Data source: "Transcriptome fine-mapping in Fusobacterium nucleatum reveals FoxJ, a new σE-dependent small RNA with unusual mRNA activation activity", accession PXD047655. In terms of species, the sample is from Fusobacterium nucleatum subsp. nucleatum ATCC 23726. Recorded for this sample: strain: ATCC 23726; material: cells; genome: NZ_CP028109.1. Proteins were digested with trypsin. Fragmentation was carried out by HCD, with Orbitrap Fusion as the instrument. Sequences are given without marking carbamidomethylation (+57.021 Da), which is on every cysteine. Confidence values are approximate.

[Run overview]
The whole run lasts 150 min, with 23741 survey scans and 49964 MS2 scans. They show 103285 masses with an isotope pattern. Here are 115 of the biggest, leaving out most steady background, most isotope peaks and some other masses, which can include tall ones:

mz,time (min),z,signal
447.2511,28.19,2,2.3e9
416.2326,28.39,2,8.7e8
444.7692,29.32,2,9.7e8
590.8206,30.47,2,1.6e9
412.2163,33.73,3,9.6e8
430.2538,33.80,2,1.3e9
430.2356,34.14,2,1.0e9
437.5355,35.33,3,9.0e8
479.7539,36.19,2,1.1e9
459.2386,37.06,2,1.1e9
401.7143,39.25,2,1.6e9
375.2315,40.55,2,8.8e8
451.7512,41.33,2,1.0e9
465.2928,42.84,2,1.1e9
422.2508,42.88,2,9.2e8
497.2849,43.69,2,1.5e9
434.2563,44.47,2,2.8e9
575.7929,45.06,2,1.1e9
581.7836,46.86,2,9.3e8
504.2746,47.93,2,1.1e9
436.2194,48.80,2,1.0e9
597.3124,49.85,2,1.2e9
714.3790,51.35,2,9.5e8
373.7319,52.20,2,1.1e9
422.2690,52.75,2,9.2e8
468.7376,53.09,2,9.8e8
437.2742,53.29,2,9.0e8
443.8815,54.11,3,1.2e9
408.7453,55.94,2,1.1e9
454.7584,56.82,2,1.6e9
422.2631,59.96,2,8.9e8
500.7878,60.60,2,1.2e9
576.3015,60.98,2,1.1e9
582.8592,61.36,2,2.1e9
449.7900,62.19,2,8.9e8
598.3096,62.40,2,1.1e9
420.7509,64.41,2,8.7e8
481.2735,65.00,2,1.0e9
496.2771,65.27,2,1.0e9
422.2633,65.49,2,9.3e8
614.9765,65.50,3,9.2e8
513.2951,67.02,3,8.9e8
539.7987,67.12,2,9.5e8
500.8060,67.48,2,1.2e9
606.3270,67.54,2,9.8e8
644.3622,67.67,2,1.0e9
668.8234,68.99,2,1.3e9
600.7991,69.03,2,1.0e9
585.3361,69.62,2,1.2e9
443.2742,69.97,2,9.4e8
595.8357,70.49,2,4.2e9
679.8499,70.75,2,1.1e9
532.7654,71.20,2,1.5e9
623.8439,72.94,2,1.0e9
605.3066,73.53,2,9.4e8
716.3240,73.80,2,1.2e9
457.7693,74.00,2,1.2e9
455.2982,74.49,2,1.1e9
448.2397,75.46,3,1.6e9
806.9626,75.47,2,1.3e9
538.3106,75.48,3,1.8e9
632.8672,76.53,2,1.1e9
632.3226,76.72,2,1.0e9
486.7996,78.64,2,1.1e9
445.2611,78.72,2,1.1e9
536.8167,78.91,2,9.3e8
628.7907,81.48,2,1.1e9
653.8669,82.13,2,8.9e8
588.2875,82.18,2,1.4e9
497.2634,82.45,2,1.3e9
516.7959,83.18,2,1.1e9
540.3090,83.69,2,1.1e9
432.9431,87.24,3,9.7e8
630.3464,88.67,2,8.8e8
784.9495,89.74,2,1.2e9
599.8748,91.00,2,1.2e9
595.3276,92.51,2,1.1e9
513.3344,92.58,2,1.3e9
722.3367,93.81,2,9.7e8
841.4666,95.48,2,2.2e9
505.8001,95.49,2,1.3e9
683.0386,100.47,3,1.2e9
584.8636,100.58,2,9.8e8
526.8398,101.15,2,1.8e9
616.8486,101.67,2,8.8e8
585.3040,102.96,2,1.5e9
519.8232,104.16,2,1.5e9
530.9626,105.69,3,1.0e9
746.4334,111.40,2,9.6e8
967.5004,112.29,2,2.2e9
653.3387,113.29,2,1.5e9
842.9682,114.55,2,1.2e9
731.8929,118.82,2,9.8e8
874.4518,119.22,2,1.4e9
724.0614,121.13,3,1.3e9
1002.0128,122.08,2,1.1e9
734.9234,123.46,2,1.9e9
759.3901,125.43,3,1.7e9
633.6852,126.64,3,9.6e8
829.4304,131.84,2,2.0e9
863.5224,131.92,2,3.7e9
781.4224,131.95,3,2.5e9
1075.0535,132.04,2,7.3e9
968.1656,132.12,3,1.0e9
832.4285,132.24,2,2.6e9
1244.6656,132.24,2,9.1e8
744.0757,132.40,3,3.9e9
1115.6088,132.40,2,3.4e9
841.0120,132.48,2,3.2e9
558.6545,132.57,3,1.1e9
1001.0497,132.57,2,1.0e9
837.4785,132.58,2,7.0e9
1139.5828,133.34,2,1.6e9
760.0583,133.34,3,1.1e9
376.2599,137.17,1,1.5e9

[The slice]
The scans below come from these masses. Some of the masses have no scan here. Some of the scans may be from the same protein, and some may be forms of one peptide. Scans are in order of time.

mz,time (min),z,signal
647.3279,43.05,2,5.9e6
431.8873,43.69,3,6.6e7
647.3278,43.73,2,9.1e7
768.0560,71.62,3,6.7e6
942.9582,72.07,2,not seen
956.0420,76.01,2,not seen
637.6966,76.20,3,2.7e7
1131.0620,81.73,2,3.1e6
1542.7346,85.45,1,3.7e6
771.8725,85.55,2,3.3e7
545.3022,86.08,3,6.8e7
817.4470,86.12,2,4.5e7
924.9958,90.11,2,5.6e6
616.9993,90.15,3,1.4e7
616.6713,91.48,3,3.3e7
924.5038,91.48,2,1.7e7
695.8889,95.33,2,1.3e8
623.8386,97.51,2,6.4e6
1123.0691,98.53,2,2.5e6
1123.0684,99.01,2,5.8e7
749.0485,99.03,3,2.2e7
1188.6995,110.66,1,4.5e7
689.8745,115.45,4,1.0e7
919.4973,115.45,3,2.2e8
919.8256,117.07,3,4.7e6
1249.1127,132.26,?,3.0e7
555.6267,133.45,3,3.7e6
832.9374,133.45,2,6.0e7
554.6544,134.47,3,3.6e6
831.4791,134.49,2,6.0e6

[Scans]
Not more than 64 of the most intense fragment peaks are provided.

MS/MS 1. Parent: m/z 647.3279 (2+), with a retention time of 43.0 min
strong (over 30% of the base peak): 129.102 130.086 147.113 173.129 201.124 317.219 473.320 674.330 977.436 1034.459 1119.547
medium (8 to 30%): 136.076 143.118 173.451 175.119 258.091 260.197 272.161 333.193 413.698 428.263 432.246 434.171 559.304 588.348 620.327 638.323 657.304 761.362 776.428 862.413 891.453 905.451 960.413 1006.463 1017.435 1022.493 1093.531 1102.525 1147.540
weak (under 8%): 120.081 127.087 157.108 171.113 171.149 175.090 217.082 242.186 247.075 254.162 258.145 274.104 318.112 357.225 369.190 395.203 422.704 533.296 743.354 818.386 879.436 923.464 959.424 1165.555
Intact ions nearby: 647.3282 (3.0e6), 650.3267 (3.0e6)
Assigned peaks: 175.119 y1 +R, 473.320 y4 +GLK, 588.348 y5 +D, 776.428 y7 +ST, 891.453 y8 +D, 1022.493 y9 +M, 1093.531 y10 +A, 201.124 b2 +TV, 272.161 b3 +A, 157.108 y1-H2O, 173.129 a2, 638.323 p-H2O++, 274.104 int. TDG, 318.112 int. AMD
Ranking:
#1 TVAMDSTDGLKR: 0.99

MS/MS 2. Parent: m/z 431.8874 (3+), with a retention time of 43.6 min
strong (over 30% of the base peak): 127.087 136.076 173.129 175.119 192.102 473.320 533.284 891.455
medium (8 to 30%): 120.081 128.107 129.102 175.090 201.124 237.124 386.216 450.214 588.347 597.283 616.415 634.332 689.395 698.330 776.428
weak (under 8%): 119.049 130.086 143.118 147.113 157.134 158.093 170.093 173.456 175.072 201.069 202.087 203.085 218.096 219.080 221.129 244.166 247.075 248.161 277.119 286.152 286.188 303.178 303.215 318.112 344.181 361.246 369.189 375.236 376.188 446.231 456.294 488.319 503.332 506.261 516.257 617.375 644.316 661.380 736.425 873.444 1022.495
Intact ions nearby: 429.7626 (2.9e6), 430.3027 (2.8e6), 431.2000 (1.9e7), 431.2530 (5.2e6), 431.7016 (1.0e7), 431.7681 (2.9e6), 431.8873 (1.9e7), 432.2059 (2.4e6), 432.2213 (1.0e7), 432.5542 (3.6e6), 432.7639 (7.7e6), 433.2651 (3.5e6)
The same neutral mass as scan 1, at another charge. Shared peaks include scan 1's b2, y1, y4, y5, y7, y8 and y9.
Assigned peaks: 175.119 y1 +R, 303.215 y2 +K, 473.320 y4 +GL, 588.347 y5 +D, 689.395 y6 +T, 776.428 y7 +S, 891.455 y8 +D, 446.231 y8++, 1022.495 y9 +M, 201.124 b2 +TV, 158.093 y1-NH3, 286.188 y2-NH3, 456.294 y4-NH3, 873.444 y8-H2O, 173.129 a2, 244.166 a3, 318.112 int. AMD
Ranking:
#1 TVAMDSTDGLKR: 0.99

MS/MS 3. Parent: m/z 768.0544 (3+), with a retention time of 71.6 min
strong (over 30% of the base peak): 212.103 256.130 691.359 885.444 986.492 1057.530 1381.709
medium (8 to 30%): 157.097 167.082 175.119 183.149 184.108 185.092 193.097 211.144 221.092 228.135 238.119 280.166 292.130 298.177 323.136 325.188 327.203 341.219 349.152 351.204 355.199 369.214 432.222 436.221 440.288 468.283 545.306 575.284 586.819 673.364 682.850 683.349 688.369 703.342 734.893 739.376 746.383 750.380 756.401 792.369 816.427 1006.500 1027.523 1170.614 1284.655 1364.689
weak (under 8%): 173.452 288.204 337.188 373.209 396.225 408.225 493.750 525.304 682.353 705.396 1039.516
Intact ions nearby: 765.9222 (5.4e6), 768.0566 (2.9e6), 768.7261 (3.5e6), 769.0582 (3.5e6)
Assigned peaks: no ion series assigned
Ranking: unassigned

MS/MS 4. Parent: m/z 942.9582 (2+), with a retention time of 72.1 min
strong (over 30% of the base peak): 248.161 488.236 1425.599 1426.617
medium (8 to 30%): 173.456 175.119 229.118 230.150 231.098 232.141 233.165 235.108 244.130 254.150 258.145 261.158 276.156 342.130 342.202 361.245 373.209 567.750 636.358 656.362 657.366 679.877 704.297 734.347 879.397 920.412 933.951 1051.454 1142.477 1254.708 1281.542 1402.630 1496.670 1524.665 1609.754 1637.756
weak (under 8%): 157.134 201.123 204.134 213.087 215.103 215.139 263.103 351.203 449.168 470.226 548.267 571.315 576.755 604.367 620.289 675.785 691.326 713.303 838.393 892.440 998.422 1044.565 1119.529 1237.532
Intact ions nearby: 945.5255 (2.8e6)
Assigned peaks: 248.161 y2 +TK, 361.245 y3 +I, 604.367 y6 +SGV, 734.347 b6, 920.412 b8 +GE, 1051.454 b9 +M, 576.755 b10++ +T, 1281.542 b11 +E, 1425.599 b13 +SG, 713.303 b13++, 1524.665 b14 +V, 1637.756 b15 +I, 230.150 y2-H2O, 567.750 b10-H2O++, 675.785 b12-H2O++, 704.297 b13-H2O++, 1496.670 a14, 1609.754 a15, 933.951 p-H2O++, 244.130 int. SGV, 449.168 int. MTES
Ranking:
#1 EGRDLYGEMTESGVITK: 0.99

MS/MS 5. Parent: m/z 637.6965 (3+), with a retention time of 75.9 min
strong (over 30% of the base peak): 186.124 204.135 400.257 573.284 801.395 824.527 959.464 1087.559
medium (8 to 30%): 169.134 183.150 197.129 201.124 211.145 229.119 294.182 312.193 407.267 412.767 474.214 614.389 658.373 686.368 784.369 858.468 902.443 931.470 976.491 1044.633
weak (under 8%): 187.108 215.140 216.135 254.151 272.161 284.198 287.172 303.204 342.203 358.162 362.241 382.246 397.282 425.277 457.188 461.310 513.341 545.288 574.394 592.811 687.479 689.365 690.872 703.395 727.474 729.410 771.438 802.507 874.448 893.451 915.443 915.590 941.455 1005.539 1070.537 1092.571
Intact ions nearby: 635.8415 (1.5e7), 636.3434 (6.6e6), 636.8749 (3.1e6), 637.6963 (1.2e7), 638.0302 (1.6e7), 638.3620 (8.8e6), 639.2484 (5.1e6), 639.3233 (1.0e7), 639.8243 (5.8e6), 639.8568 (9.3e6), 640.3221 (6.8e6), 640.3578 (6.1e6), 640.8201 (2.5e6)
Assigned peaks: 204.135 y2 +GK, 303.204 y3 +V, 400.257 y4 +P, 513.341 y5 +I, 614.389 y6 +T, 727.474 y7 +I, 824.527 y8 +P, 412.767 y8++, 474.214 b4, 573.284 b5 +V, 686.368 b6 +I, 801.395 b7 +D, 902.443 b8 +T, 959.464 b9 +G, 1087.559 b10 +K, 592.811 b11++ +P, 186.124 y2-H2O, 187.108 y2-NH3, 382.246 y4-H2O, 457.188 b4-NH3, 784.369 b7-NH3, 941.455 b9-H2O, 1070.537 b10-NH3, 690.872 b13-H2O++, 545.288 a5, 658.373 a6, 874.448 a8, 931.470 a9, 169.134 int. PV-CO, 183.150 int. PI-CO, 197.129 int. PV, 201.124 int. EV-CO, 211.145 int. PI, 215.140 int. IT, 229.119 int. EV, 254.151 int. PVG, 287.172 int. TGK, 294.182 int. PIT-H2O, 312.193 int. PIT, 342.203 int. EVI, 425.277 int. PITI
Ranking:
#1 RGMEVIDTGKPITIPVGK: 0.99

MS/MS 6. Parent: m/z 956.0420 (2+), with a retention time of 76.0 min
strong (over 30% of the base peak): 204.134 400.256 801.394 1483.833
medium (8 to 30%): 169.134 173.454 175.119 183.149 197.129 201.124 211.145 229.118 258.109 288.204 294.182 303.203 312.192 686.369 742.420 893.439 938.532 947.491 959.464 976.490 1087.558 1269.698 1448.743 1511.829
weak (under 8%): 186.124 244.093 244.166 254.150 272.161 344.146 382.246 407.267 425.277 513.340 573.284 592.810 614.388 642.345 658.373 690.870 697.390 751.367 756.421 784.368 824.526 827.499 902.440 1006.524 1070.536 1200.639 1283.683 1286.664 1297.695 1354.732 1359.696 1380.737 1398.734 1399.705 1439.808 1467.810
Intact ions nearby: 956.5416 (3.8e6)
The same neutral mass as scan 5, at another charge and at about the same time. The peaks in common include scan 5's b10, b11++, y2, y3, y4, y5, y6 and y8.
Assigned peaks: 204.134 y2 +GK, 303.203 y3 +V, 400.256 y4 +P, 513.340 y5 +I, 614.388 y6 +T, 824.526 y8 +PI, 573.284 b5, 686.369 b6 +I, 801.394 b7 +D, 902.440 b8 +T, 959.464 b9 +G, 1087.558 b10 +K, 592.810 b11++ +P, 1297.695 b12 +I, 1398.734 b13 +T, 1511.829 b14 +I, 756.421 b14++, 186.124 y2-H2O, 382.246 y4-H2O, 784.368 b7-NH3, 1070.536 b10-NH3, 1380.737 b13-H2O, 690.870 b13-H2O++, 658.373 a6, 1269.698 a12, 1483.833 a14, 169.134 int. PV-CO, 183.149 int. PI-CO, 197.129 int. PV, 201.124 int. EV-CO, 211.145 int. PI, 229.118 int. EV, 254.150 int. PVG, 294.182 int. PIT-H2O, 312.192 int. PIT, 425.277 int. PITI
Ranking:
#1 RGMEVIDTGKPITIPVGK: 0.99

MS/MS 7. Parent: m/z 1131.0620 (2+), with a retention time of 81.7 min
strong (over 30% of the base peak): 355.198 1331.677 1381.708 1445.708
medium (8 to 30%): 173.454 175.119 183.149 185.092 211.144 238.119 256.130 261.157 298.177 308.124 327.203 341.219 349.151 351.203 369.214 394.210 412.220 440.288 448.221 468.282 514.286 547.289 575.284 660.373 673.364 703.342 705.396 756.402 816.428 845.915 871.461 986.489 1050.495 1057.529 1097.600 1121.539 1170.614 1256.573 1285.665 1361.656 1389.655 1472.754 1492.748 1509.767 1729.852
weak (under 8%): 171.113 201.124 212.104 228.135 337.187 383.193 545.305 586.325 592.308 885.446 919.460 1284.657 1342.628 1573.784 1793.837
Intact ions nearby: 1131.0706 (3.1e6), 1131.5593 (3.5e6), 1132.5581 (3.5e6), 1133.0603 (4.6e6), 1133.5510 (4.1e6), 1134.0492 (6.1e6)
Assigned peaks: 175.119 y1 +R, 545.305 y4 +LQE, 673.364 y6 +GA, 1050.495 y9 +TEM(+15.99), 1445.708 y13, 1793.837 y16 +GYQ, 211.144 b2 +IP, 298.177 b3 +S, 369.214 b4 +A, 468.282 b5 +V, 816.428 b8 +GYQ, 756.402 y7-CH4SO, 885.446 y8-CH4SO, 986.489 y9-CH4SO, 1057.529 y10-CH4SO, 1170.614 y11-CH4SO, 1284.657 y12-CH4SO, 1381.708 y13-CH4SO, 1509.767 y14-CH4SO, 1729.852 y16-CH4SO, 351.203 b4-H2O, 183.149 a2, 341.219 a4, 440.288 a5, 228.135 int. AVG, 238.119 int. PSA-H2O, 256.130 int. PSA, 349.151 int. GYQ, 355.198 int. PSAV, 412.220 int. PSAVG, 448.221 int. VGYQ, 575.284 int. PSAVGY, 1285.665 y12-CH4SO iso1
Ranking:
#1 IPSAVGYQPNLATEM(+15.99)GALQER: 0.98

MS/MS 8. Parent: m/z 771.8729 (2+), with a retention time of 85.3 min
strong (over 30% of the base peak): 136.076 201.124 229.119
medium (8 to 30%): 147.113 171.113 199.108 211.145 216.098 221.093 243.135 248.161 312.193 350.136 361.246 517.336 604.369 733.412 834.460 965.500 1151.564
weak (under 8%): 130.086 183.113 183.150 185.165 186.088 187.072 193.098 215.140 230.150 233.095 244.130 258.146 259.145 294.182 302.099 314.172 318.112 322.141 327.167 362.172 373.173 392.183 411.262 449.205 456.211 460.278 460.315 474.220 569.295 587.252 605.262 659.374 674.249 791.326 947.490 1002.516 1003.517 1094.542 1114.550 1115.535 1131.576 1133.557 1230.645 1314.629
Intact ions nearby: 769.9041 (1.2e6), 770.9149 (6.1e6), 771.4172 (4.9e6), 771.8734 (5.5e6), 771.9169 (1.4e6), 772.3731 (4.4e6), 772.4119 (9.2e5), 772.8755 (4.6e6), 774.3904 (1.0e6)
Relative to scan 4, this peptide measures about 342.17 Da lighter. Recurring here: that scan's y2, y3 and y6. Moved by the same mass: that scan's b6 to 392.183 (b3 here).
Assigned peaks: 147.113 y1 +K, 248.161 y2 +T, 361.246 y3 +I, 460.315 y4 +V, 517.336 y5 +G, 604.369 y6 +S, 733.412 y7 +E, 834.460 y8 +T, 965.500 y9 +M, 1094.542 y10 +E, 1151.564 y11 +G, 1314.629 y12 +Y, 229.119 b2 +DL, 392.183 b3 +Y, 449.205 b4 +G, 130.086 y1-NH3, 230.150 y2-H2O, 947.490 y9-H2O, 1133.557 y11-H2O, 201.124 a2, 187.072 int. GE, 193.098 int. YG-CO, 215.140 int. IT, 221.093 int. YG, 233.095 int. MT, 244.130 int. SGV, 318.112 int. GEM, 350.136 int. YGE, 373.173 int. ESGV, 136.076 immonium Y
Ranking:
#1 DLYGEMTESGVITK: 0.99

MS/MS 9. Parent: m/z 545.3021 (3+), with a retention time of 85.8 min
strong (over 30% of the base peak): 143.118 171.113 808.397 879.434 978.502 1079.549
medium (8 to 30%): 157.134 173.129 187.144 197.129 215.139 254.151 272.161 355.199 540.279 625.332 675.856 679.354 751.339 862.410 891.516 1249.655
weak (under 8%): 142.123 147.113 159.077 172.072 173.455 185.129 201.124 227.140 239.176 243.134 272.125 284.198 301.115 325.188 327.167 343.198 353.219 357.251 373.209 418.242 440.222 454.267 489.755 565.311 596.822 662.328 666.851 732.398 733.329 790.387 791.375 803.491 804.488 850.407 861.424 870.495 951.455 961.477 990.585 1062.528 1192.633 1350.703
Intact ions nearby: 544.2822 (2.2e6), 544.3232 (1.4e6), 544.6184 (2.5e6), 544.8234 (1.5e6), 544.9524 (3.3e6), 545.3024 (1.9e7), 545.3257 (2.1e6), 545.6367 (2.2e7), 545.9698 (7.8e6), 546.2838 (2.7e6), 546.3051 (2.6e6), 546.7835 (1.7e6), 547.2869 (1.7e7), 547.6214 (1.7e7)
Assigned peaks: 147.113 y1 +K, 418.242 y3 +RD, 565.311 y4 +F, 679.354 y5 +N, 808.397 y6 +E, 879.434 y7 +A, 440.222 y7++, 978.502 y8 +V, 489.755 y8++, 1079.549 y9 +T, 540.279 y9++, 1192.633 y10 +L, 596.822 y10++, 1249.655 y11 +G, 625.332 y11++, 1350.703 y12 +T, 675.856 y12++, 732.398 y13++ +L, 171.113 b2 +VA, 284.198 b3 +L, 662.328 y5-NH3, 790.387 y6-H2O, 791.375 y6-NH3, 861.424 y7-H2O, 862.410 y7-NH3, 961.477 y8-NH3, 1062.528 y9-NH3, 666.851 y12-H2O++, 143.118 a2, 157.134 int. AL-CO, 159.077 int. TG, 173.129 int. TV-CO, 185.129 int. AL, 187.144 int. LT-CO, 197.129 int. LT-H2O, 201.124 int. TV, 215.139 int. LT, 254.151 int. LTG-H2O, 272.161 int. LTG, 343.198 int. ALTG, 373.209 int. TGLT
Ranking:
#1 VALTGLTVAENFRDK: 0.99

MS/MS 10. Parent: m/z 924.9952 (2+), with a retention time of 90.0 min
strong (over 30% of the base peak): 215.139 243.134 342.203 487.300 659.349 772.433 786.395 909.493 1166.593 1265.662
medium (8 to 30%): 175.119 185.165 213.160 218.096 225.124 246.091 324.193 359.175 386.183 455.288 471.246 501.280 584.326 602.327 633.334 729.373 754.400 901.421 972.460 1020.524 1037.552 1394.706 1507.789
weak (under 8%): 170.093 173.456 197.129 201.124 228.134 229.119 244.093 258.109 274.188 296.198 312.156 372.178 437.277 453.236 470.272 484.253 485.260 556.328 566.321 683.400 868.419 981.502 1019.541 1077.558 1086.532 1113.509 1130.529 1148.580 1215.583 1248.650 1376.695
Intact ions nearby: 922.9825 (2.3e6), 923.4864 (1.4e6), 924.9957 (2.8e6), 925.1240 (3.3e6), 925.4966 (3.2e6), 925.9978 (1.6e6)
Assigned peaks: 175.119 y1 +R, 274.188 y2 +V, 487.300 y4 +NV, 602.327 y5 +N(+0.98), 659.349 y6 +G, 772.433 y7 +L, 909.493 y8 +H, 1037.552 y9 +Q, 1166.593 y10 +E, 1265.662 y11 +V, 633.334 y11++, 1394.706 y12 +E, 1507.789 y13 +L, 754.400 y13++, 243.134 b2 +EL, 342.203 b3 +V, 455.288 b4 +L, 584.326 b5 +E, 683.400 b6 +V, 1077.558 b9 +EQH, 470.272 y4-NH3, 1020.524 y9-NH3, 1148.580 y10-H2O, 1376.695 y12-H2O, 225.124 b2-H2O, 324.193 b3-H2O, 437.277 b4-H2O, 566.321 b5-H2O, 215.139 a2, 185.165 int. LV-CO, 201.124 int. EV-CO, 213.160 int. LV, 229.119 int. EV, 258.109 int. EQ, 471.246 int. LEVE
Ranking:
#1 ELVLEVEQHLGN(+0.98)NVVR: 0.99

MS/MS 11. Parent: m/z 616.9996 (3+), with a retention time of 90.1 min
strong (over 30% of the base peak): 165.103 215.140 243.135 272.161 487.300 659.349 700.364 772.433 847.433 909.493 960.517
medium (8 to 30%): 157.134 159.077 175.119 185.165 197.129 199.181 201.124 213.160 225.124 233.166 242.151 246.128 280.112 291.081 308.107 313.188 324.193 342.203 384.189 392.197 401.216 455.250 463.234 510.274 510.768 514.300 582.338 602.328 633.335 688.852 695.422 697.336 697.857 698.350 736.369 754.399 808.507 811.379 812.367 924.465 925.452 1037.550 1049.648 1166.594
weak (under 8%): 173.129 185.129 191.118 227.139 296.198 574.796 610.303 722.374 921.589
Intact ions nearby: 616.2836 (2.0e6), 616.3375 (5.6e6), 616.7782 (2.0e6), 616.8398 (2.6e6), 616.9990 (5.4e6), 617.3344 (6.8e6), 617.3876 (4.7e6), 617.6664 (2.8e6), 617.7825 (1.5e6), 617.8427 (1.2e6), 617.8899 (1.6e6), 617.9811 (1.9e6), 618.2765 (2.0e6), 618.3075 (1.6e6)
Same neutral mass as scan 10, at another charge and at about the same time. The peaks in common include that scan's y5, y6, y7, y8, y9, y10, y11++ and y13++.
Assigned peaks: 175.119 y1 +R, 487.300 y4 +NVV, 602.328 y5 +N(+0.98), 659.349 y6 +G, 772.433 y7 +L, 909.493 y8 +H, 455.250 y8++, 1037.550 y9 +Q, 1166.594 y10 +E, 633.335 y11++ +V, 697.857 y12++ +E, 754.399 y13++ +L, 243.135 b2 +EL, 342.203 b3 +V, 510.768 y9-NH3++, 574.796 y10-H2O++, 688.852 y12-H2O++, 225.124 b2-H2O, 324.193 b3-H2O, 215.140 a2, 313.188 int. NVV
Ranking:
#1 ELVLEVEQHLGN(+0.98)NVVR: 0.98

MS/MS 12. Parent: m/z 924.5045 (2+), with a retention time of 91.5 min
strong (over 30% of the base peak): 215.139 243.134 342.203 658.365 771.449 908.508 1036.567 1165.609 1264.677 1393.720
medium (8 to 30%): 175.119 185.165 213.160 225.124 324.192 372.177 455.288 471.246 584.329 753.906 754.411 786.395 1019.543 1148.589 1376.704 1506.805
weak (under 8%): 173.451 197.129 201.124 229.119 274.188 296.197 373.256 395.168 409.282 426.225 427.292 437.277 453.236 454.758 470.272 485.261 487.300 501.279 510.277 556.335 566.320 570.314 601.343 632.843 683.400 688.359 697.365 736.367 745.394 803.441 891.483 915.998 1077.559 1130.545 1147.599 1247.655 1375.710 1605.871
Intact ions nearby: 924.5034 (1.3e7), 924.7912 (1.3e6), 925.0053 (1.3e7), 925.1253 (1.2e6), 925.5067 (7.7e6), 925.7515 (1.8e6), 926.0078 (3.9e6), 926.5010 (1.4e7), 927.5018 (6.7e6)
Against scan 10, this peptide measures about 0.98 Da lighter. Shared peaks include scan 10's b3, b4, b5, b6, b9, y1, y2 and y4. Shifted by that mass: that scan's y5 to 601.343, y6 to 658.365, y7 to 771.449, y8 to 908.508, y9 to 1036.567.
Assigned peaks: 175.119 y1 +R, 274.188 y2 +V, 373.256 y3 +V, 487.300 y4 +N, 601.343 y5 +N, 658.365 y6 +G, 771.449 y7 +L, 908.508 y8 +H, 454.758 y8++, 1036.567 y9 +Q, 1165.609 y10 +E, 1264.677 y11 +V, 632.843 y11++, 1393.720 y12 +E, 697.365 y12++, 1506.805 y13 +L, 753.906 y13++, 1605.871 y14 +V, 803.441 y14++, 243.134 b2 +EL, 342.203 b3 +V, 455.288 b4 +L, 584.329 b5 +E, 683.400 b6 +V, 1077.559 b9 +EQH, 1247.655 b11 +LG, 470.272 y4-NH3, 891.483 y8-NH3, 1019.543 y9-NH3, 510.277 y9-NH3++, 1147.599 y10-H2O, 1148.589 y10-NH3, 1375.710 y12-H2O, 1376.704 y12-NH3, 688.359 y12-H2O++, 745.394 y13-NH3++, 225.124 b2-H2O, 324.192 b3-H2O, 437.277 b4-H2O, 566.320 b5-H2O, 215.139 a2, 427.292 a4, 556.335 a5, 915.998 p-NH3++, 185.165 int. LV-CO, 201.124 int. EV-CO, 213.160 int. LV, 229.119 int. EV, 395.168 int. EQH, 471.246 int. LEVE, 754.411 y13++ iso1
Ranking:
#1 ELVLEVEQHLGNNVVR: 0.99

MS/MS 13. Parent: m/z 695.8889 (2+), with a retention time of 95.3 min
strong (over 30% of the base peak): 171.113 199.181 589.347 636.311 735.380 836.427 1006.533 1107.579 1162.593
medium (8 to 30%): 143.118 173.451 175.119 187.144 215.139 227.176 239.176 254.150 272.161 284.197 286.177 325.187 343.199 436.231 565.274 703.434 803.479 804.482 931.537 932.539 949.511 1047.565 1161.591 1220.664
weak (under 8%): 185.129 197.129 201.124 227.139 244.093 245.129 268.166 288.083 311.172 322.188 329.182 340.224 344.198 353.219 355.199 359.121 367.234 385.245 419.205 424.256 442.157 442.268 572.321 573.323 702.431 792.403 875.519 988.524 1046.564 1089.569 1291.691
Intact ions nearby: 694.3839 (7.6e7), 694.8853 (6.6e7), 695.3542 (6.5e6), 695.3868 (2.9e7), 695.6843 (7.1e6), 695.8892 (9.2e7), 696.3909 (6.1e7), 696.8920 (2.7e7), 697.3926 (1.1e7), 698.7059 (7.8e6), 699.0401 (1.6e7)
Relative to scan 9, this peptide measures about 243.12 Da lighter. Shared peaks include scan 9's b2 and b3. Shifted by that mass: that scan's y3 to 175.119 (y1 here), y4 to 322.188 (y2 here), y5 to 436.231 (y3 here), y6 to 565.274 (y4 here), y7 to 636.311 (y5 here).
Assigned peaks: 175.119 y1 +R, 322.188 y2 +F, 436.231 y3 +N, 565.274 y4 +E, 636.311 y5 +A, 735.380 y6 +V, 836.427 y7 +T, 949.511 y8 +L, 1006.533 y9 +G, 1107.579 y10 +T, 1220.664 y11 +L, 1291.691 y12 +A, 171.113 b2 +VA, 284.197 b3 +L, 385.245 b4 +T, 442.268 b5 +G, 419.205 y3-NH3, 988.524 y9-H2O, 1089.569 y10-H2O, 367.234 b4-H2O, 424.256 b5-H2O, 143.118 a2, 185.129 int. AL, 187.144 int. LT-CO, 197.129 int. LT-H2O, 201.124 int. TV, 215.139 int. LT, 244.093 int. EN, 254.150 int. LTG-H2O, 268.166 int. ALT-H2O, 272.161 int. LTG, 286.177 int. ALT, 343.199 int. ALTG
Ranking:
#1 VALTGLTVAENFR: 0.99
Likely interfering peptide: LLDDGATIPFVAR, 2+, precursor 694.38. Ions: 227.176 b2, 589.347 y5, 702.431 y6, 803.479 y7, 931.537 y9, 1046.564 y10, 1161.591 y11

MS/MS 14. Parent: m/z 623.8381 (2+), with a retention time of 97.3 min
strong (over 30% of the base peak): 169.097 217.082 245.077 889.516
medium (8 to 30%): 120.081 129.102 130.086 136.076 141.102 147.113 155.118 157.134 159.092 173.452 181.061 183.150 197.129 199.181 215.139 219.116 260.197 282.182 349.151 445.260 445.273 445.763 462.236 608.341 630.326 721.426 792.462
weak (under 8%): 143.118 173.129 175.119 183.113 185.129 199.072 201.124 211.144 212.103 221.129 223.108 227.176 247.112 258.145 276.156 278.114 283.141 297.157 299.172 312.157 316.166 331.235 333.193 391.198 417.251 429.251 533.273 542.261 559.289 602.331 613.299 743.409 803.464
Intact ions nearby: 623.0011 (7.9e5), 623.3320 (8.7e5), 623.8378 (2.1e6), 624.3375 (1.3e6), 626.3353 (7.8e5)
Assigned peaks: 147.113 y1 +K, 260.197 y2 +L, 331.235 y3 +A, 608.341 y5 +YN, 721.426 y6 +I, 792.462 y7 +A, 889.516 y8 +P, 445.260 y8++, 245.077 b2 +DE, 129.102 y1-H2O, 130.086 y1-NH3, 217.082 a2, 141.102 int. PA-CO, 157.134 int. AI-CO, 169.097 int. PA, 183.150 int. LP-CO, 185.129 int. AI, 211.144 int. LP, 278.114 int. YN, 282.182 int. LPA, 299.172 int. NAL, 349.151 int. YNA, 391.198 int. IYN, 462.236 int. AIYN, 559.289 int. PAIYN, 630.326 int. PAIYNA, 136.076 immonium Y
Ranking:
#1 DELPAIYNALK: 0.99

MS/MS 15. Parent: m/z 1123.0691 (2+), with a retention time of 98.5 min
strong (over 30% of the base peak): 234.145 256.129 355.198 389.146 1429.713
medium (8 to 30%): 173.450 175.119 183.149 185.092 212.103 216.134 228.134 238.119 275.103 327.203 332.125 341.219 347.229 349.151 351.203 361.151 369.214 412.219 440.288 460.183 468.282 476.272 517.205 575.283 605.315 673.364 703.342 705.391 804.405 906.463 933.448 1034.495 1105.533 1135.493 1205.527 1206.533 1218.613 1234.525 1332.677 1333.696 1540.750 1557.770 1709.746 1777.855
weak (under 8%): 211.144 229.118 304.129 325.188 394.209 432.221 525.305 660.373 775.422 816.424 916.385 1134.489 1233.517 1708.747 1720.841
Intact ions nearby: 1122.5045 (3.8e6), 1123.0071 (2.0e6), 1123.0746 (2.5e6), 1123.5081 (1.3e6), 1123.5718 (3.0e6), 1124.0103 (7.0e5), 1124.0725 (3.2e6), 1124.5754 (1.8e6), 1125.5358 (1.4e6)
Relative to scan 7, the neutral mass is about 15.99 Da lighter. Shared peaks include scan 7's b2, b4, b5, b8, y1 and y6. Shifted by that mass: that scan's y9 to 1034.495, y13 to 1429.713, y16 to 1777.855.
Assigned peaks: 175.119 y1 +R, 432.221 y3 +QE, 673.364 y6 +GAL, 804.405 y7 +M, 933.448 y8 +E, 1034.495 y9 +T, 1105.533 y10 +A, 1218.613 y11 +L, 1429.713 y13 +PN, 1557.770 y14 +Q, 1720.841 y15 +Y, 1777.855 y16 +G, 211.144 b2 +IP, 369.214 b4 +SA, 468.282 b5 +V, 525.305 b6 +G, 816.424 b8 +YQ, 1540.750 y14-NH3, 351.203 b4-H2O, 183.149 a2, 341.219 a4, 440.288 a5, 228.134 int. AVG, 238.119 int. PSA-H2O, 256.129 int. PSA, 325.188 int. PNL, 349.151 int. GYQ, 355.198 int. PSAV, 389.146 int. EMGA, 412.219 int. PSAVG, 575.283 int. PSAVGY
Ranking:
#1 IPSAVGYQPNLATEMGALQER: 0.99

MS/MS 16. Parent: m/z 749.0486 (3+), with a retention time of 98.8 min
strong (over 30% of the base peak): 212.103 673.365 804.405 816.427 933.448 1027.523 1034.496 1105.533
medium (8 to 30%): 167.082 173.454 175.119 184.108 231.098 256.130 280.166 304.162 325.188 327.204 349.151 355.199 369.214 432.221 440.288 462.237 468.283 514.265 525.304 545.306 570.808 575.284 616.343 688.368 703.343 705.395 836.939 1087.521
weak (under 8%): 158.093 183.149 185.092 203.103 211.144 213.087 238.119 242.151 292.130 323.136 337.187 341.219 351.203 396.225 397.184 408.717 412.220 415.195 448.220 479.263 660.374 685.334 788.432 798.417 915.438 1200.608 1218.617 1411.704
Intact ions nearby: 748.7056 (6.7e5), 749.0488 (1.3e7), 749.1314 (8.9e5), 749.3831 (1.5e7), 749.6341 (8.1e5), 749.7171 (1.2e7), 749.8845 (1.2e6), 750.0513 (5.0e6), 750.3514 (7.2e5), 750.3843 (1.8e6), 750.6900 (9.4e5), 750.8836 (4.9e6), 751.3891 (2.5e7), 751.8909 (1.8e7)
The same neutral mass as scan 15, at another charge and at about the same time. Shared peaks include that scan's y1, y3, y6, y7, y8, y9, y10 and y11.
Assigned peaks: 175.119 y1 +R, 304.162 y2 +E, 432.221 y3 +Q, 545.306 y4 +L, 616.343 y5 +A, 673.365 y6 +G, 337.187 y6++, 804.405 y7 +M, 933.448 y8 +E, 1034.496 y9 +T, 1105.533 y10 +A, 1218.617 y11 +L, 211.144 b2 +IP, 369.214 b4 +SA, 468.283 b5 +V, 525.304 b6 +G, 688.368 b7 +Y, 816.427 b8 +Q, 1027.523 b10 +PN, 158.093 y1-NH3, 415.195 y3-NH3, 915.438 y8-H2O, 1087.521 y10-H2O, 1200.608 y11-H2O, 1411.704 y13-H2O, 280.166 b3-H2O, 351.203 b4-H2O, 798.417 b8-H2O, 183.149 a2, 341.219 a4, 440.288 a5, 660.374 a7, 788.432 a8, 167.082 int. PS-H2O, 184.108 int. PN-CO, 185.092 int. PS, 203.103 int. TE-CO, 212.103 int. PN, 213.087 int. TE-H2O, 231.098 int. TE, 238.119 int. PSA-H2O, 242.151 int. LQ, 256.130 int. PSA, 292.130 int. YQ, 325.188 int. PNL, 349.151 int. GYQ, 355.199 int. PSAV, 396.225 int. PNLA, 412.220 int. PSAVG, 448.220 int. VGYQ, 575.284 int. PSAVGY
Ranking:
#1 IPSAVGYQPNLATEMGALQER: 0.99

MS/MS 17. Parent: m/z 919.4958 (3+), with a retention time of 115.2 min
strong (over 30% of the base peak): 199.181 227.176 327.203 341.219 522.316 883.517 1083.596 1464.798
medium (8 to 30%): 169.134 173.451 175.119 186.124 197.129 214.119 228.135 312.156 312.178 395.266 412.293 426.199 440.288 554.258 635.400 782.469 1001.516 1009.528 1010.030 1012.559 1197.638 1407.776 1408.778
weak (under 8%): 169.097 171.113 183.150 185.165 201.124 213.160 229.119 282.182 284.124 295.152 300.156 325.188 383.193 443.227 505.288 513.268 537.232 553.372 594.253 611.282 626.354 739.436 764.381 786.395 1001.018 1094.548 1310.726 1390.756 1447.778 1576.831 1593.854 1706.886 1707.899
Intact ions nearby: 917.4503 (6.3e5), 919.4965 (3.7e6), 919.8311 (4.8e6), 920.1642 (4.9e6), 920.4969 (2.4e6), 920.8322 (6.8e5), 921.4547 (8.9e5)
Assigned peaks: 175.119 y1 +R, 312.178 y2 +H, 522.316 y4 +PI, 635.400 y5 +L, 782.469 y6 +F, 883.517 y7 +T, 1012.559 y8 +E, 1083.596 y9 +A, 1197.638 y10 +N, 1310.726 y11 +L, 1407.776 y12 +P, 1464.798 y13 +G, 1706.886 y15 +NQ, 1009.528 y18++ +PVD, 227.176 b2 +IL, 341.219 b3 +N, 440.288 b4 +V, 553.372 b5 +L, 739.436 b7 +GE, 295.152 y2-NH3, 505.288 y4-NH3, 1390.756 y12-NH3, 1447.778 y13-NH3, 1001.018 y18-NH3++, 199.181 a2, 412.293 a4, 169.134 int. PV-CO, 171.113 int. LG, 185.165 int. VL-CO, 186.124 int. NV-CO, 197.129 int. PV, 213.160 int. VL, 214.119 int. NV, 228.135 int. LN, 284.124 int. GEP, 300.156 int. LGE, 312.156 int. PVD, 325.188 int. PLN, 327.203 int. LNV, 383.193 int. GEPV, 426.199 int. PVDN, 554.258 int. PVDNQ, 611.282 int. PVDNQG, 1001.516 y18-NH3++ iso1, 1010.030 y18++ iso1, 1408.778 y12 iso1, 1707.899 y15 iso1
Ranking:
#1 ILNVLGEPVDNQGPLNAETFLPIHR: 0.50
#2 ILNVLGEPVDNQGPINAETFLPIHR: 0.50
Leucine and isoleucine cannot be told apart here.

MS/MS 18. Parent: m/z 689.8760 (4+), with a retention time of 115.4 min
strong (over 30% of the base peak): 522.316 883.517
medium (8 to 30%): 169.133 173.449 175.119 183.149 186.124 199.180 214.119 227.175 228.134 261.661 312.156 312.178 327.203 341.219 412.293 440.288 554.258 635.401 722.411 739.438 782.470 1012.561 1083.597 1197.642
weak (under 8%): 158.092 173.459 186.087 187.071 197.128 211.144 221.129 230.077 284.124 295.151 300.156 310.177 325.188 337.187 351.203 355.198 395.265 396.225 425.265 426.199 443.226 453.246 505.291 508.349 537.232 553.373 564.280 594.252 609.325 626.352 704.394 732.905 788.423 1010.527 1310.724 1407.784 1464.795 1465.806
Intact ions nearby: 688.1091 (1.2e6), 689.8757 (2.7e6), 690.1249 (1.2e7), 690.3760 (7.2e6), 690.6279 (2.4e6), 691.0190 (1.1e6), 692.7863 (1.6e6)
Assigned peaks: 175.119 y1 +R, 312.178 y2 +H, 425.265 y3 +I, 522.316 y4 +P, 261.661 y4++, 635.401 y5 +L, 782.470 y6 +F, 883.517 y7 +T, 1012.561 y8 +E, 1083.597 y9 +A, 1197.642 y10 +N, 1310.724 y11 +L, 1407.784 y12 +P, 704.394 y12++, 1464.795 y13 +G, 732.905 y13++, 227.175 b2 +IL, 341.219 b3 +N, 440.288 b4 +V, 553.373 b5 +L, 739.438 b7 +GE, 158.092 y1-NH3, 295.151 y2-NH3, 505.291 y4-NH3, 788.423 y14-NH3++, 722.411 b7-NH3, 199.180 a2, 412.293 a4, 169.133 int. PV-CO, 183.149 int. PL-CO, 186.087 int. QG, 186.124 int. NV-CO, 187.071 int. GE, 197.128 int. PV, 211.144 int. PL, 214.119 int. NV, 228.134 int. LN, 230.077 int. DN, 284.124 int. GEP, 300.156 int. LGE, 312.156 int. PVD, 325.188 int. PLN, 327.203 int. LNV, 396.225 int. QGPL, 426.199 int. PVDN, 554.258 int. PVDNQ, 1465.806 y13 iso1
Ranking:
#1 ILNVLGEPVDNQGPLNAETFLPIHR: 0.50
#2 ILNVLGEPVDNQGPINAETFLPIHR: 0.50
Leucine and isoleucine cannot be told apart here.

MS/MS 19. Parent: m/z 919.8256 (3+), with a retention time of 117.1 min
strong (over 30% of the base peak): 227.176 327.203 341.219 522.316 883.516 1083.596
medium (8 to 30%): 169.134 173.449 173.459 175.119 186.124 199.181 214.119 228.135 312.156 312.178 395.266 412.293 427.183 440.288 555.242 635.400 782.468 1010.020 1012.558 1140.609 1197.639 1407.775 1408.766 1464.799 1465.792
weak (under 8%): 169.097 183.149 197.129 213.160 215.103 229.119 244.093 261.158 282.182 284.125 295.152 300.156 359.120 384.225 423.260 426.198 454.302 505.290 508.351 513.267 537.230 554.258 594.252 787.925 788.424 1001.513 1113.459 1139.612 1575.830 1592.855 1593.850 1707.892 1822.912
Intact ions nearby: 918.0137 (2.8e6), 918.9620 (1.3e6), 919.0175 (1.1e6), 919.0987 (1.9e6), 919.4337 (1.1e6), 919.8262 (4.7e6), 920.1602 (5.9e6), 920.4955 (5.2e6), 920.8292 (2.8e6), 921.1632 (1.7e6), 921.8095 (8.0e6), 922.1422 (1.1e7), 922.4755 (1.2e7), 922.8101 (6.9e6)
Assigned peaks: 175.119 y1 +R, 312.178 y2 +H, 522.316 y4 +PI, 635.400 y5 +L, 782.468 y6 +F, 883.516 y7 +T, 1012.558 y8 +E, 1083.596 y9 +A, 1197.639 y10 +N, 1407.775 y12 +PL, 1464.799 y13 +G, 1592.855 y14 +Q, 1707.892 y15 +N(+0.98), 1822.912 y16 +D, 1010.020 y18++ +PV, 227.176 b2 +IL, 341.219 b3 +N, 440.288 b4 +V, 295.152 y2-NH3, 505.290 y4-NH3, 1575.830 y14-NH3, 787.925 y14-H2O++, 788.424 y14-NH3++, 1001.513 y18-NH3++, 423.260 b4-NH3, 199.181 a2, 412.293 a4, 169.134 int. PV-CO, 186.124 int. NV-CO, 197.129 int. PV, 213.160 int. VL, 214.119 int. NV, 215.103 int. VD, 228.135 int. LN, 244.093 int. N(+0.98)Q, 261.158 int. FL, 284.125 int. GEP, 300.156 int. LGE, 312.156 int. PVD, 327.203 int. LNV, 359.120 int. DN(+0.98)Q, 384.225 int. NVLG, 427.183 int. PVDN(+0.98), 555.242 int. PVDN(+0.98)Q, 1408.766 y12 iso1, 1465.792 y13 iso1, 1593.850 y14 iso1
Ranking:
#1 ILNVLGEPVDN(+0.98)QGPLNAETFLPIHR: 0.95

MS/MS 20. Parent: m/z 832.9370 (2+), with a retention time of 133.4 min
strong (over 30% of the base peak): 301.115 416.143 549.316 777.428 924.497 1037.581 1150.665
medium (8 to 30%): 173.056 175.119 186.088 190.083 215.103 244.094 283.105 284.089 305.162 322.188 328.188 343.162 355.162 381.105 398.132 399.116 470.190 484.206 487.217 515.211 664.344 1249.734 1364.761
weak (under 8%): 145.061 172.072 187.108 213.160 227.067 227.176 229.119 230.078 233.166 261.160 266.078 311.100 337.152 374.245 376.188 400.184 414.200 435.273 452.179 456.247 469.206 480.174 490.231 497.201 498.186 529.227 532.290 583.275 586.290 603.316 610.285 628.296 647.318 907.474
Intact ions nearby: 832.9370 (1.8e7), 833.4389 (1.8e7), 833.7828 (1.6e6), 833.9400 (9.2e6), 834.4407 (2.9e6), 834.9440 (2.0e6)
Assigned peaks: 175.119 y1 +R, 322.188 y2 +F, 435.273 y3 +I, 549.316 y4 +N, 664.344 y5 +D, 777.428 y6 +I, 924.497 y7 +F, 1037.581 y8 +L, 1150.665 y9 +L, 1249.734 y10 +V, 1364.761 y11 +D, 173.056 b2 +DG, 301.115 b3 +Q, 416.143 b4 +D, 515.211 b5 +V, 628.296 b6 +L, 305.162 y2-NH3, 532.290 y4-NH3, 647.318 y5-NH3, 907.474 y7-NH3, 283.105 b3-H2O, 284.089 b3-NH3, 398.132 b4-H2O, 399.116 b4-NH3, 497.201 b5-H2O, 498.186 b5-NH3, 610.285 b6-H2O, 145.061 a2, 487.217 a5, 186.088 int. GQ, 187.108 int. DV-CO, 213.160 int. VL, 215.103 int. DV, 227.176 int. LL, 229.119 int. ID, 230.078 int. DN, 233.166 int. LF-CO, 244.094 int. QD, 261.160 int. LF, 328.188 int. DVL, 343.162 int. QDV, 374.245 int. LLF, 376.188 int. FID, 400.184 int. GQDV, 456.247 int. QDVL, 490.231 int. FIDN
Ranking:
#1 DGQDVLLFIDNIFR: 0.99

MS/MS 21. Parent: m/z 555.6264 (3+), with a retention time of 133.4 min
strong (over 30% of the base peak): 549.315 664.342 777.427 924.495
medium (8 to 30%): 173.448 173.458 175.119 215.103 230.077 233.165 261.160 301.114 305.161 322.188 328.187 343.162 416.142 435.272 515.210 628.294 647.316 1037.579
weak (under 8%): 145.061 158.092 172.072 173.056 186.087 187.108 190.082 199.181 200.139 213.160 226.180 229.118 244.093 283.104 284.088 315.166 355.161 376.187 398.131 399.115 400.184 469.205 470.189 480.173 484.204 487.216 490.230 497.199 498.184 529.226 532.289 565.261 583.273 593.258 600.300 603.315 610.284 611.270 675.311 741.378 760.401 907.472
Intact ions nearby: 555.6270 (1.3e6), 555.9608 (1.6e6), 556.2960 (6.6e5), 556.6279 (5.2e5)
The same neutral mass as scan 20, in a different charge state and at about the same time. The peaks in common include scan 20's y1, y2, y3, y4, y5, y6, y7 and y8.
Assigned peaks: 175.119 y1 +R, 322.188 y2 +F, 435.272 y3 +I, 549.315 y4 +N, 664.342 y5 +D, 777.427 y6 +I, 924.495 y7 +F, 1037.579 y8 +L, 173.056 b2 +DG, 301.114 b3 +Q, 416.142 b4 +D, 515.210 b5 +V, 628.294 b6 +L, 741.378 b7 +L, 158.092 y1-NH3, 305.161 y2-NH3, 532.289 y4-NH3, 647.316 y5-NH3, 760.401 y6-NH3, 907.472 y7-NH3, 283.104 b3-H2O, 284.088 b3-NH3, 398.131 b4-H2O, 399.115 b4-NH3, 497.199 b5-H2O, 498.184 b5-NH3, 610.284 b6-H2O, 611.270 b6-NH3, 145.061 a2, 487.216 a5, 600.300 a6, 186.087 int. GQ, 187.108 int. DV-CO, 213.160 int. VL, 215.103 int. DV, 229.118 int. ID, 230.077 int. DN, 233.165 int. LF-CO, 244.093 int. QD, 261.160 int. LF, 328.187 int. DVL, 343.162 int. QDV, 376.187 int. FID, 400.184 int. GQDV, 490.230 int. FIDN
Ranking:
#1 DGQDVLLFIDNIFR: 0.99

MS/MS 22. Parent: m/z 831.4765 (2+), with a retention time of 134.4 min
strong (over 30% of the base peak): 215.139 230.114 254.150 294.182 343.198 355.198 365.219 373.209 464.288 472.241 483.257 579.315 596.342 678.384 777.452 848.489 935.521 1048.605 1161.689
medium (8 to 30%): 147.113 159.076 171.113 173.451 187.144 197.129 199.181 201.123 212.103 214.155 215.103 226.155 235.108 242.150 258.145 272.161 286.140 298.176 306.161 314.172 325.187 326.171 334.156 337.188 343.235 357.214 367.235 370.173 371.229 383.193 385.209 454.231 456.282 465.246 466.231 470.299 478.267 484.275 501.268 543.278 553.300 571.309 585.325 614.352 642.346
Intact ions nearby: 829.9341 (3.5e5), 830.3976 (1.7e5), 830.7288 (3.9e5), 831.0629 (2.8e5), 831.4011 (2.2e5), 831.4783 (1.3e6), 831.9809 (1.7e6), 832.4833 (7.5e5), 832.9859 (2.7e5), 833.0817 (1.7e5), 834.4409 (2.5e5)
Assigned peaks: 147.113 y1 +K, 294.182 y2 +F, 365.219 y3 +A, 464.288 y4 +V, 579.315 y5 +D, 678.384 y6 +V, 777.452 y7 +V, 848.489 y8 +A, 935.521 y9 +S, 1048.605 y10 +I, 1161.689 y11 +I, 159.076 b2 +GT, 272.161 b3 +I, 373.209 b4 +T, 501.268 b5 +Q, 614.352 b6 +I, 254.150 b3-H2O, 355.198 b4-H2O, 483.257 b5-H2O, 596.342 b6-H2O, 171.113 int. AV, 187.144 int. TI-CO, 197.129 int. TI-H2O, 201.123 int. IS, 212.103 int. TQ-H2O, 214.155 int. QI-CO, 215.103 int. VD, 215.139 int. TI, 230.114 int. TQ, 242.150 int. QI, 258.145 int. SAV, 286.140 int. DVA, 314.172 int. VVD, 325.187 int. ITQ-H2O, 343.198 int. ITQ, 357.214 int. SAVV, 371.229 int. ISAV, 385.209 int. AVVD, 456.282 int. ITQI
Ranking:
#1 GTITQIISAVVDVAFK: 0.99

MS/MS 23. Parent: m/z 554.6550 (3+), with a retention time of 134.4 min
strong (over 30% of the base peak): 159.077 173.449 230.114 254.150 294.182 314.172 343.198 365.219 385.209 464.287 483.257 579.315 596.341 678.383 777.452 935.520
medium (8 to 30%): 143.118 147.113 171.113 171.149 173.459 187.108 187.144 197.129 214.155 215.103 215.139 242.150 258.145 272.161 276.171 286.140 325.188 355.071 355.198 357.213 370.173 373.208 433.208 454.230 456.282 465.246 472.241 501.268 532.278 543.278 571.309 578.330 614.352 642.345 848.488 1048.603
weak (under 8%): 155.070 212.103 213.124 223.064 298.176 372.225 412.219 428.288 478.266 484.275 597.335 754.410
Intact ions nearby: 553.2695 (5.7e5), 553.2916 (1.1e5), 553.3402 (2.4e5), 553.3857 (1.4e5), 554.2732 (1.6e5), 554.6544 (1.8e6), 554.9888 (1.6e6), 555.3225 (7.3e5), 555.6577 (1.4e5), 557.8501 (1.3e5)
Same neutral mass as scan 22, in a different charge state and at about the same time. Recurring here: scan 22's y3, y4, y5, y6, y7, y8, y9 and y10.
Assigned peaks: 147.113 y1 +K, 294.182 y2 +F, 365.219 y3 +A, 464.287 y4 +V, 579.315 y5 +D, 678.383 y6 +V, 777.452 y7 +V, 848.488 y8 +A, 935.520 y9 +S, 1048.603 y10 +I, 159.077 b2 +GT, 272.161 b3 +I, 373.208 b4 +T, 501.268 b5 +Q, 614.352 b6 +I, 276.171 y2-H2O, 254.150 b3-H2O, 355.198 b4-H2O, 483.257 b5-H2O, 596.341 b6-H2O, 143.118 int. AV-CO, 171.113 int. AV, 187.108 int. VD-CO, 187.144 int. TI-CO, 197.129 int. TI-H2O, 212.103 int. TQ-H2O, 214.155 int. QI-CO, 215.103 int. VD, 215.139 int. TI, 230.114 int. TQ, 242.150 int. QI, 258.145 int. SAV, 286.140 int. DVA, 314.172 int. VVD, 325.188 int. ITQ-H2O, 343.198 int. ITQ, 357.213 int. SAVV, 385.209 int. AVVD, 433.208 int. DVAF, 456.282 int. ITQI
Ranking:
#1 GTITQIISAVVDVAFK: 0.99

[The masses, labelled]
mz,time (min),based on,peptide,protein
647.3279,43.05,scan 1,TVAMDSTDGLKR,atpD
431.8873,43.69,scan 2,TVAMDSTDGLKR,atpD
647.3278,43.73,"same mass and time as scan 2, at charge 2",TVAMDSTDGLKR,atpD
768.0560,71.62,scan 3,unknown,-
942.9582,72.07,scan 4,EGRDLYGEMTESGVITK,atpD
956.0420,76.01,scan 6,RGMEVIDTGKPITIPVGK,atpD
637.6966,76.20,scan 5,RGMEVIDTGKPITIPVGK,atpD
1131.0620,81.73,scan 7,IPSAVGYQPNLATEM(+15.99)GALQER,atpD
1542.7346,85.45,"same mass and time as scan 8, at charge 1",DLYGEMTESGVITK,atpD
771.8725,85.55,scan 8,DLYGEMTESGVITK,atpD
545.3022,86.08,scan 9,VALTGLTVAENFRDK,atpD
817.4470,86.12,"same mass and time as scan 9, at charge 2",VALTGLTVAENFRDK,atpD
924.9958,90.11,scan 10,ELVLEVEQHLGN(+0.98)NVVR,atpD
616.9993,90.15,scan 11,ELVLEVEQHLGN(+0.98)NVVR,atpD
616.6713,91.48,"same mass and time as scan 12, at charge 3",ELVLEVEQHLGNNVVR,atpD
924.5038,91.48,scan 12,ELVLEVEQHLGNNVVR,atpD
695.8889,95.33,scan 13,VALTGLTVAENFR,atpD
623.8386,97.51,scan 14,DELPAIYNALK,atpD
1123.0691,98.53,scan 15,IPSAVGYQPNLATEMGALQER,atpD
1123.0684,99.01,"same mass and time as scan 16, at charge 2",IPSAVGYQPNLATEMGALQER,atpD
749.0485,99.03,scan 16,IPSAVGYQPNLATEMGALQER,atpD
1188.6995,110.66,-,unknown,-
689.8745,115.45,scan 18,ILNVLGEPVDNQGPLNAETFLPIHR (I or L uncertain),atpD
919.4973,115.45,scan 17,ILNVLGEPVDNQGPLNAETFLPIHR (I or L uncertain),atpD
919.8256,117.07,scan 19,ILNVLGEPVDN(+0.98)QGPLNAETFLPIHR,atpD
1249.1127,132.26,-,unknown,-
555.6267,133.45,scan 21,DGQDVLLFIDNIFR,atpD
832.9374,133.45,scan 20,DGQDVLLFIDNIFR,atpD
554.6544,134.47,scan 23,GTITQIISAVVDVAFK,a variant or close relative of atpD
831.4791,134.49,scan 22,GTITQIISAVVDVAFK,a variant or close relative of atpD

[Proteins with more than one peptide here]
- Scans 1, 2, 4, 5, 6, 7, 8, 9, 10, 11, 12, 13, 14, 15, 16, 17, 18, 19, 20, 21, 22 and 23: 12 peptides of ATP synthase subunit beta (atpD, Q8RGE2) or of its close relatives.